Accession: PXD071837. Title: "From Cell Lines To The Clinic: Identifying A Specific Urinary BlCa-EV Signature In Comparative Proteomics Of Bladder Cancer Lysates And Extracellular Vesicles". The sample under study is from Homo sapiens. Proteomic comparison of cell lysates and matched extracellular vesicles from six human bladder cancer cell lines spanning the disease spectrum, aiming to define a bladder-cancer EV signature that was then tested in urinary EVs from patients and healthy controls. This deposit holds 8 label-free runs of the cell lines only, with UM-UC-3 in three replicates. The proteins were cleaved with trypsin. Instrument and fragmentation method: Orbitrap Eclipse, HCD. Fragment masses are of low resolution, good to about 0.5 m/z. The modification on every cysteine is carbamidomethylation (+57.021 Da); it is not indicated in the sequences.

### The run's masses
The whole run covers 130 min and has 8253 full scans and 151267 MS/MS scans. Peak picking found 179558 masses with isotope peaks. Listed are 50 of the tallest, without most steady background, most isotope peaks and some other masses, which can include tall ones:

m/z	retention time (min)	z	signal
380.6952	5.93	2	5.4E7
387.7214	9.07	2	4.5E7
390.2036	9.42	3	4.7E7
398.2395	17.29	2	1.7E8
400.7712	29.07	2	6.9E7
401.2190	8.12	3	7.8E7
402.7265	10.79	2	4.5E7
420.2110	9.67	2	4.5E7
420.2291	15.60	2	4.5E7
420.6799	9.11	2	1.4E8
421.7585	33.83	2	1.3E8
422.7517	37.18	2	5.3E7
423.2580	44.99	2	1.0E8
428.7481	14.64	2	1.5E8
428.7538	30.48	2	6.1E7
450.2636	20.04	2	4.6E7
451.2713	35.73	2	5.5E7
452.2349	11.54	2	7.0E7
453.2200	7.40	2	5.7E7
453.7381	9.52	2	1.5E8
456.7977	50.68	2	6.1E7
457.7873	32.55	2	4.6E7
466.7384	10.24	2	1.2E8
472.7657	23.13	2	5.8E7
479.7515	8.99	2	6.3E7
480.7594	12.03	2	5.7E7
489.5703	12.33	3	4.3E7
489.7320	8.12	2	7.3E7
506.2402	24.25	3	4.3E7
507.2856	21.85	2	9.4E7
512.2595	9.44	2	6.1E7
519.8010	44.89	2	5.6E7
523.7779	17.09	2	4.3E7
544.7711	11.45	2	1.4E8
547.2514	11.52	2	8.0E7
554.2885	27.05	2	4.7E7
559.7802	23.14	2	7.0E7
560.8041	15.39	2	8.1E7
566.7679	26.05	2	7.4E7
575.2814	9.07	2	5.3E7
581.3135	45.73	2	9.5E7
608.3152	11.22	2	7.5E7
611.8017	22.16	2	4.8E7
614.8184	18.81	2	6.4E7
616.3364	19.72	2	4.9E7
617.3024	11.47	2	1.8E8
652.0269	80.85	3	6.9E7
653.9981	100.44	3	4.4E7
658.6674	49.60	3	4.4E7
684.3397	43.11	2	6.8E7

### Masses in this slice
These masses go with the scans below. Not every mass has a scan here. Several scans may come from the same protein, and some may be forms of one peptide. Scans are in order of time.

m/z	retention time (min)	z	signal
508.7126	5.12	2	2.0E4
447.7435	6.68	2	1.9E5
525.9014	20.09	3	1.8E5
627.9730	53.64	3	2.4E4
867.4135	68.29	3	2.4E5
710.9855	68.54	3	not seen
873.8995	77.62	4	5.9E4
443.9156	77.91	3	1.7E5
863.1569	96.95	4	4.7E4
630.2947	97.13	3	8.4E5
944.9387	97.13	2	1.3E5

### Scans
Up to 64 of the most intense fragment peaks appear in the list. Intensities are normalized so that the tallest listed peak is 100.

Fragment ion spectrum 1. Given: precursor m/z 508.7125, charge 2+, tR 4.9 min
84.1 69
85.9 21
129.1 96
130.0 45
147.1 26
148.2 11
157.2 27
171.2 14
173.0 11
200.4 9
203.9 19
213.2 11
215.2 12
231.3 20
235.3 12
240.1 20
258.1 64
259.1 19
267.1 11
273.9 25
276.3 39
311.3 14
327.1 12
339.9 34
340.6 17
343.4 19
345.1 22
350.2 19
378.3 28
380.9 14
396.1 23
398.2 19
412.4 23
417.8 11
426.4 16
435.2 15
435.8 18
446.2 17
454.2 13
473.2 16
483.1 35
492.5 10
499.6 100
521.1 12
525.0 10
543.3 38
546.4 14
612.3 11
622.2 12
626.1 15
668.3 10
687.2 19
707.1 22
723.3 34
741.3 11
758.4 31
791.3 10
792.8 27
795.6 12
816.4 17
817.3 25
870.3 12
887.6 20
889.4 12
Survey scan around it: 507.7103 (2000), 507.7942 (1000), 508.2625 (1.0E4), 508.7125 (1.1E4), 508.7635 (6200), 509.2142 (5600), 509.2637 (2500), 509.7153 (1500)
Matched peaks: y(1) at 147.1 | y(2) at 276.3 | y(5)^2+ at 311.3 | y(6) at 758.4 | b(3) at 396.1 | b(4) at 525.0 | b(5) at 626.1 | b(6) at 741.3 | b(7) at 870.3 | y(1)-H2O at 129.1 | b(3)-H2O at 378.3 | b(6)-H2O at 723.3 | prec-H2O^2+ at 499.6
Rank 1: EEHETDEK
Estimated confidence: 0.99

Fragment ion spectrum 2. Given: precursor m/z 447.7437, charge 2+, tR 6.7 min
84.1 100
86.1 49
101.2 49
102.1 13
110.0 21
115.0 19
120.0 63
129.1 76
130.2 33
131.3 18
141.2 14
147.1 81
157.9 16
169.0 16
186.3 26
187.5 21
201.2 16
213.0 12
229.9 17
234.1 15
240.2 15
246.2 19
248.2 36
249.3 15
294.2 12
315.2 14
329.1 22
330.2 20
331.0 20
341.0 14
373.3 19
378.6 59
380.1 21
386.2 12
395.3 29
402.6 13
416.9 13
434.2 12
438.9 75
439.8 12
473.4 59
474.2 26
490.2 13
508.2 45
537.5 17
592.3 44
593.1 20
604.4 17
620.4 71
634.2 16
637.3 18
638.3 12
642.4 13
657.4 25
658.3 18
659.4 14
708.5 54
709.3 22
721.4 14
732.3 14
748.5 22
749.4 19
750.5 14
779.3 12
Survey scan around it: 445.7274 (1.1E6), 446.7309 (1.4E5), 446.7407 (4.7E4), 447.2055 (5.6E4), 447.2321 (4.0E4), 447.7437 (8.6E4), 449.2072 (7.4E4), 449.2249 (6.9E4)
Matched peaks: y(1) at 147.1 | y(6) at 637.3 | b(3) at 315.2 | b(4) at 386.2 | b(5) at 473.4 | b(6) at 620.4 | b(7) at 748.5 | b(2)-H2O at 240.2 | a(1) or y(1)-H2O at 129.1 | prec-H2O^2+ at 438.9 | imm. F at 120.0
Rank 1: RTGASFQK
Estimated confidence: 0.95

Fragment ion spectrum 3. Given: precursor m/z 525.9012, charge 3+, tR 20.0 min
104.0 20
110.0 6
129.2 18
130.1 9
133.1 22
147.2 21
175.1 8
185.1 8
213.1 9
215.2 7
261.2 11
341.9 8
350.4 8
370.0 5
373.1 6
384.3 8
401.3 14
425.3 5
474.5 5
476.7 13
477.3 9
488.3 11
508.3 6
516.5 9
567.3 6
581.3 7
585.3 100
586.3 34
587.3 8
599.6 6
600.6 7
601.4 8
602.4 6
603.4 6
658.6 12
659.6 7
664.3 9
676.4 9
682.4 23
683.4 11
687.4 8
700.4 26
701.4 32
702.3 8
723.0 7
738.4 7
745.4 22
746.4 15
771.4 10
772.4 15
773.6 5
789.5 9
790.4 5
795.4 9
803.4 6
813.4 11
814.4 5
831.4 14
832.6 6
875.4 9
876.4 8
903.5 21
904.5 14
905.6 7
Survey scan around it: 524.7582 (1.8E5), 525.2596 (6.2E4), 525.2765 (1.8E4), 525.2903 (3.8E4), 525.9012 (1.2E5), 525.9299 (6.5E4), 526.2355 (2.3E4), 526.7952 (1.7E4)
Matched peaks: y(1) at 175.1 | y(3) at 401.3 | y(4) at 488.3 | y(5) at 585.3 | y(6) at 745.4 | y(12)^2+ at 676.4 | b(4) at 425.3 | b(4)^2+ at 213.1 | b(7) at 700.4 | b(8) at 831.4 | b(13)^2+ at 701.4 | y(3)-NH3 at 384.3 | b(6)-H2O at 581.3 | b(7)-H2O at 682.4 | b(7)-H2O^2+ at 341.9 | b(8)-H2O at 813.4 | imm. M at 104.0 | y(5) isotope at 586.3 | b(7)-H2O isotope at 683.4 | b(8)-H2O isotope at 814.4 | b(8) isotope at 832.6
Rank 1: HSSLSSTMCPSPER
Estimated confidence: 0.99

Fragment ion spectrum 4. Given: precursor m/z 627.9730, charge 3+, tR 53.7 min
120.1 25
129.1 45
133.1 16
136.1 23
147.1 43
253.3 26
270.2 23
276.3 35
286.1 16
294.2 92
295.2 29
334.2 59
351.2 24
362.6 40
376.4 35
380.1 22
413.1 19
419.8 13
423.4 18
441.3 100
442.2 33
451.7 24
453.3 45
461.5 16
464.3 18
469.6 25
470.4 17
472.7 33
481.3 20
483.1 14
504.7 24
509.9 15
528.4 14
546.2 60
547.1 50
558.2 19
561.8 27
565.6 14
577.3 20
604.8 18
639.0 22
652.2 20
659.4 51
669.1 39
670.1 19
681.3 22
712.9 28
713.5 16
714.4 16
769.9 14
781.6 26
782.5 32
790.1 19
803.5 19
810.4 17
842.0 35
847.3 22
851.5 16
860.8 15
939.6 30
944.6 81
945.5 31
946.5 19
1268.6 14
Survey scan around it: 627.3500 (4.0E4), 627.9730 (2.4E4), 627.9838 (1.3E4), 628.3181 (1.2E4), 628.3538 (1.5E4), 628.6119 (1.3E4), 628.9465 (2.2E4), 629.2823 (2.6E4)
Matched peaks: y(5) at 546.2 | y(6) at 659.4 | y(8) at 847.3 | y(9) at 944.6 | y(9)^2+ at 472.7 | y(12)^3+ at 423.4 | b(7) at 851.5 | b(12)^2+ at 669.1 | y(5)-H2O at 528.4 | y(9) isotope at 945.5
Rank 1: TPQCQHVSPGMLGSINR
Estimated confidence: 0.99

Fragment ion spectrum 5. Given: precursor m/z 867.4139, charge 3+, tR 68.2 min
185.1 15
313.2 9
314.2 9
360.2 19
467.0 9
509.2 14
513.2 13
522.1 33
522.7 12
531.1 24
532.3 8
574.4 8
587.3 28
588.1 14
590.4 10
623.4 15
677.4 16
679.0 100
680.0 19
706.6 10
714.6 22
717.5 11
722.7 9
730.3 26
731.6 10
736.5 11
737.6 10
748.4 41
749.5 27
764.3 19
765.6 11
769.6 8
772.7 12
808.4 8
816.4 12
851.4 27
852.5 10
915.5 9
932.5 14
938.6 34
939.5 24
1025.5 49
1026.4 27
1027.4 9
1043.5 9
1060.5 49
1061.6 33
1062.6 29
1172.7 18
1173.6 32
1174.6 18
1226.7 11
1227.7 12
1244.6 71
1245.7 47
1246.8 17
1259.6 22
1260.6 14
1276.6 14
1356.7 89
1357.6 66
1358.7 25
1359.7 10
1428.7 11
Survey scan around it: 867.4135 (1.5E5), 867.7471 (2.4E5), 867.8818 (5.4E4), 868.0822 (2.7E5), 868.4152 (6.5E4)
Matched peaks: y(6) at 590.4 | y(8) at 764.3 | y(9) at 851.4 | y(10) at 938.6 | y(11) at 1025.5 | y(11)^2+ at 513.2 | y(12) at 1172.7 | y(13) at 1259.6 | y(14) at 1356.7 | y(14)^2+ at 679.0 | y(15)^2+ at 714.6 | b(4) at 509.2 | b(7) at 748.4 | b(9) at 932.5 | b(9)^2+ at 467.0 | b(10) at 1060.5 | b(10)^2+ at 531.1 | b(11) at 1173.6 | b(12) at 1244.6 | b(14) at 1428.7 | b(7)-H2O at 730.3 | b(10)-NH3 at 1043.5 | b(12)-H2O at 1226.7 | y(7) or b(6) at 677.4 | y(9) isotope at 852.5 | y(10) isotope at 939.5 | y(11) isotope at 1026.4 | b(10) isotope at 1061.6 | b(11) isotope at 1174.6 | b(12) isotope at 1245.7 | y(13) isotope at 1260.6 | y(14) isotope at 1357.6
Rank 1: EELHPAAPSQLAPSFSSSSSSSSGPR
Estimated confidence: 0.99

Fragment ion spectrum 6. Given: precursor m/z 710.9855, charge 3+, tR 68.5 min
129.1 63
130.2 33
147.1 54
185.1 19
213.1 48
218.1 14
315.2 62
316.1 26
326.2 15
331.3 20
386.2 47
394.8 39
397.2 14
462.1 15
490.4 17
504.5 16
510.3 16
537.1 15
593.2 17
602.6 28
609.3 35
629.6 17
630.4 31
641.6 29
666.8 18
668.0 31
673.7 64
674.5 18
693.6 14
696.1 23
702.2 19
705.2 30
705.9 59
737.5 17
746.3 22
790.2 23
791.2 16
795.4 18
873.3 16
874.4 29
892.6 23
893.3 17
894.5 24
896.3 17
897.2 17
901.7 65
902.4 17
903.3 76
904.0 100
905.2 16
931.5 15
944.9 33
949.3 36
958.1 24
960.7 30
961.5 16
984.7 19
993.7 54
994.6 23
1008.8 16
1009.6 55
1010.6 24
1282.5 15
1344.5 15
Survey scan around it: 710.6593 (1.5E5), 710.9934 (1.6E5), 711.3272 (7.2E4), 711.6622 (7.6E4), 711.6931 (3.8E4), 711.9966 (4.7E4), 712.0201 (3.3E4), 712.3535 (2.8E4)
Matched peaks: y(1) at 147.1 | y(4) at 510.3 | y(17)^3+ at 668.0 | b(12)^2+ at 673.7 | b(16)^2+ at 949.3 | y(1)-H2O at 129.1 | b(3)-NH3 at 326.2 | a(3) at 315.2 | b(11)^2+ or b(6) at 630.4 | prec-H2O^3+ at 705.2
Rank 1: ERGGTEQSLWDSQM[Oxidation]EFSK
Estimated confidence: 0.80
Alternatives: SVASNQSEM[Oxidation]EFSSLQDMPK (confidence 0.10)

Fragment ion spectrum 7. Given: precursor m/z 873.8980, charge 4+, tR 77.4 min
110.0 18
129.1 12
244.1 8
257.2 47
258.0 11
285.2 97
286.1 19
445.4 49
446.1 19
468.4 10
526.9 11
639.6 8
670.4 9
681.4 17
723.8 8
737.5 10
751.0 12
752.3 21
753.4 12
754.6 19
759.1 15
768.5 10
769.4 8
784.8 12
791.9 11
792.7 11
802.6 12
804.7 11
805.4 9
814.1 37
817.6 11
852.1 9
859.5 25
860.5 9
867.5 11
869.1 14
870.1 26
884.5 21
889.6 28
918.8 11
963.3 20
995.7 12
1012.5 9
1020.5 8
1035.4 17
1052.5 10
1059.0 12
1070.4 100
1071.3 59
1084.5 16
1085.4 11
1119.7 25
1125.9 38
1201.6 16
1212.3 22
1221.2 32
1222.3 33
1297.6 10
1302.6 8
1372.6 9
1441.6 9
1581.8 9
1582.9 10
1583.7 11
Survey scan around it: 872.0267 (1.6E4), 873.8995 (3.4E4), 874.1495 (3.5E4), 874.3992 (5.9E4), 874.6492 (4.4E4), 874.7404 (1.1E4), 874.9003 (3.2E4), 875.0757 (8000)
Matched peaks: y(12) at 1372.6 | y(14) at 1582.9 | y(14)^2+ at 791.9 | y(16)^2+ at 884.5 | y(19)^3+ at 681.4 | y(23)^2+ at 1221.2 | y(24)^2+ at 1302.6 | y(24)^3+ at 869.1 | y(30)^3+ at 1070.4 | b(2) at 285.2 | b(7) at 752.3 | b(8) at 889.6 | b(8)^2+ at 445.4 | b(9) at 1052.5 | b(9)^2+ at 526.9 | b(19)^3+ at 670.4 | y(1)-H2O at 129.1 | b(19)-H2O^2+ at 995.7 | a(2) at 257.2 | imm. H at 110.0 | b(7) isotope at 753.4
Rank 1: HFPEAGIHYPDSTTGDGKPLATDYN[Deamidated]GNCSLEK
Estimated confidence: 0.60
Alternatives: HFPEAGIHYPDSTTGDGKPLATDYNGN[Deamidated]CSLEK (confidence 0.25)

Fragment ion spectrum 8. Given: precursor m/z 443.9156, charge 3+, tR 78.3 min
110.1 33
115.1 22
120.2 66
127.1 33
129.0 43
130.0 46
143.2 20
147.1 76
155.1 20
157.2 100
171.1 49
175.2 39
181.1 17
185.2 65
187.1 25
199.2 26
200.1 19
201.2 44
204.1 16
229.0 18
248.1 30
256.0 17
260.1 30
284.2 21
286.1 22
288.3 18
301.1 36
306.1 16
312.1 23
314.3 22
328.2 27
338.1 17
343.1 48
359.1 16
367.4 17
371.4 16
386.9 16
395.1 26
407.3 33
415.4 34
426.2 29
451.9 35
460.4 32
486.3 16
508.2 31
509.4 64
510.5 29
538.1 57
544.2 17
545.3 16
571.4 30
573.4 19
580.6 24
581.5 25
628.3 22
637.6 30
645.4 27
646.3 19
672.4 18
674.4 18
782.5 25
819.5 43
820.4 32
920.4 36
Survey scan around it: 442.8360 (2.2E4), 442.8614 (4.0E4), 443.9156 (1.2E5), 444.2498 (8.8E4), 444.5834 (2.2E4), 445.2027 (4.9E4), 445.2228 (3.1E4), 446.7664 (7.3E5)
Matched peaks: y(1) at 147.1 | y(2) at 260.1 | y(3) at 407.3 | y(4) at 544.2 | y(5) at 672.4 | y(6) at 819.5 | y(7) at 920.4 | y(8)^2+ at 509.4 | y(9)^2+ at 538.1 | y(9)^3+ at 359.1 | y(10)^2+ at 573.4 | b(2) at 185.2 | a(2) at 157.2 | imm. H at 110.1 | imm. F at 120.2
Rank 1: LAAGPTFQHFLK
Estimated confidence: 0.99

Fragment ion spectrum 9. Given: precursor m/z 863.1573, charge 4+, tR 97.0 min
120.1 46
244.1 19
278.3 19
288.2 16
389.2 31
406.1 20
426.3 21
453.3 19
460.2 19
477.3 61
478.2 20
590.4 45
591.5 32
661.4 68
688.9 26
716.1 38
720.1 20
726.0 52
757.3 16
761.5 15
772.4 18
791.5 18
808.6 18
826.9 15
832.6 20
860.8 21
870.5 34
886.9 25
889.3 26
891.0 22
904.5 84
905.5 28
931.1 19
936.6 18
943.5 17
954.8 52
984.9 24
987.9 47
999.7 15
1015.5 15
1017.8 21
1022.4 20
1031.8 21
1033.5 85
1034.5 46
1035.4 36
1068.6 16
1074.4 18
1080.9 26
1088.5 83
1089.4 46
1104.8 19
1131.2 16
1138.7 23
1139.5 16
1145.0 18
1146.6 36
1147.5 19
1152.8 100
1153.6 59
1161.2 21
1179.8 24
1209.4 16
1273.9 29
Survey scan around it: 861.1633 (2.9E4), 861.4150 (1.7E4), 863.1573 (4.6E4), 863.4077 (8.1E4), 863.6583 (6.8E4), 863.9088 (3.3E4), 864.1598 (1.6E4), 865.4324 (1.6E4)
Matched peaks: y(4) at 477.3 | y(5) at 590.4 | y(6) at 661.4 | y(8) at 904.5 | y(9) at 1033.5 | y(10) at 1146.6 | b(4) at 453.3 | b(13)^2+ at 716.1 | b(17)^2+ at 886.9 | b(19)^2+ at 987.9 | b(21)^2+ at 1088.5 | b(22)^2+ at 1152.8 | b(23)^2+ at 1209.4 | b(24)^2+ at 1273.9 | y(3)-NH3 at 389.2 | y(4)-NH3 at 460.2 | b(3)-H2O at 288.2 | b(10)-H2O at 1022.4 | y(2) or a(3) at 278.3 | y(7)-NH3 or b(14)^2+ at 772.4 | y(9)-H2O or b(29)^3+ at 1015.5 | imm. F at 120.1 | y(4) isotope at 478.2 | y(8) isotope at 905.5 | y(9) isotope at 1034.5 | y(10) isotope at 1147.5
Rank 1: ASFFAASDENHRPLSAASNSDQLEDQALAQMK
Estimated confidence: 0.90

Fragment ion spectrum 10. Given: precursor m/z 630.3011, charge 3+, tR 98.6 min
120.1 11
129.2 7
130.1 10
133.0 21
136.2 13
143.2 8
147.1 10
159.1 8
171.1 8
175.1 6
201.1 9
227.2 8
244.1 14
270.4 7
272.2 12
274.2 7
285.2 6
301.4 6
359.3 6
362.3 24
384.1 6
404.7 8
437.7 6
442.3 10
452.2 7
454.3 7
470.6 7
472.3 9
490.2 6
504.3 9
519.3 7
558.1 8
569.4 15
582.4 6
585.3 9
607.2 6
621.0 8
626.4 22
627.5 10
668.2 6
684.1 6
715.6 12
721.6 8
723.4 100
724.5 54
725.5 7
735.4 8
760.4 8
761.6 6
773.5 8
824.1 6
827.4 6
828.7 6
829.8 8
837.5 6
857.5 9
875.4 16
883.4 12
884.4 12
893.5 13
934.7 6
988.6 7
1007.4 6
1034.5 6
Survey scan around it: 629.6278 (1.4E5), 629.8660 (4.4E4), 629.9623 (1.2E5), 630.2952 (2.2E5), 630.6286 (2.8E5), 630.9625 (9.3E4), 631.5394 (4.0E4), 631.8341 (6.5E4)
Matched peaks: y(1) at 175.1 | y(2) at 272.2 | y(3) at 359.3 | y(4) at 472.3 | y(5) at 569.4 | y(5)^2+ at 285.2 | y(6) at 626.4 | y(7) at 723.4 | y(7)^2+ at 362.3 | y(8) at 883.4 | y(8)^2+ at 442.3 | b(2) at 274.2 | b(6) at 735.4 | b(8) at 893.5 | y(4)-H2O at 454.3 | imm. W at 159.1 | y(6) isotope at 627.5 | y(7) isotope at 724.5
Rank 1: ICSWMGTGLCPGPLSPR
Estimated confidence: 0.99

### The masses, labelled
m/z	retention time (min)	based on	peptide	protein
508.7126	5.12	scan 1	EEHETDEK	U2SURP
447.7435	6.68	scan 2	RTGASFQK	SCAMP3
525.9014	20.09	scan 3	HSSLSSTMCPSPER	CDK5RAP1
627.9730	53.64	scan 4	TPQCQHVSPGMLGSINR	MIS18BP1
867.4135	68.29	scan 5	EELHPAAPSQLAPSFSSSSSSSSGPR	SIPA1L1
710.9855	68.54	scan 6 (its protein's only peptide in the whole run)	ERGGTEQSLWDSQM[Oxidation]EFSK (uncertain)	LRRC66, if the peptide is right (rests on one peptide)
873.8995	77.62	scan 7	HFPEAGIHYPDSTTGDGKPLATDYN[Deamidated]GNCSLEK (site uncertain)	NDUFA10
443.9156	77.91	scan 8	LAAGPTFQHFLK	CDK5RAP1
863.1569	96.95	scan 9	ASFFAASDENHRPLSAASNSDQLEDQALAQMK	SIPA1L1
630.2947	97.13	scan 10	ICSWMGTGLCPGPLSPR	ATAD3B
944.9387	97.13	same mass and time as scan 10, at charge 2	ICSWMGTGLCPGPLSPR	ATAD3B

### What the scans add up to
- Scans 3 and 8: 2 peptides of Mitochondrial tRNA methylthiotransferase CDK5RAP1 (CDK5RAP1, Q96SZ6). These scans cover residues 33-46 and 59-70 of its 601 residues.
- Scans 5 and 9: 2 peptides of Signal-induced proliferation-associated 1-like protein 1 (SIPA1L1, O43166). These scans cover residues 1446-1471 and 1694-1725 of its 1804 residues.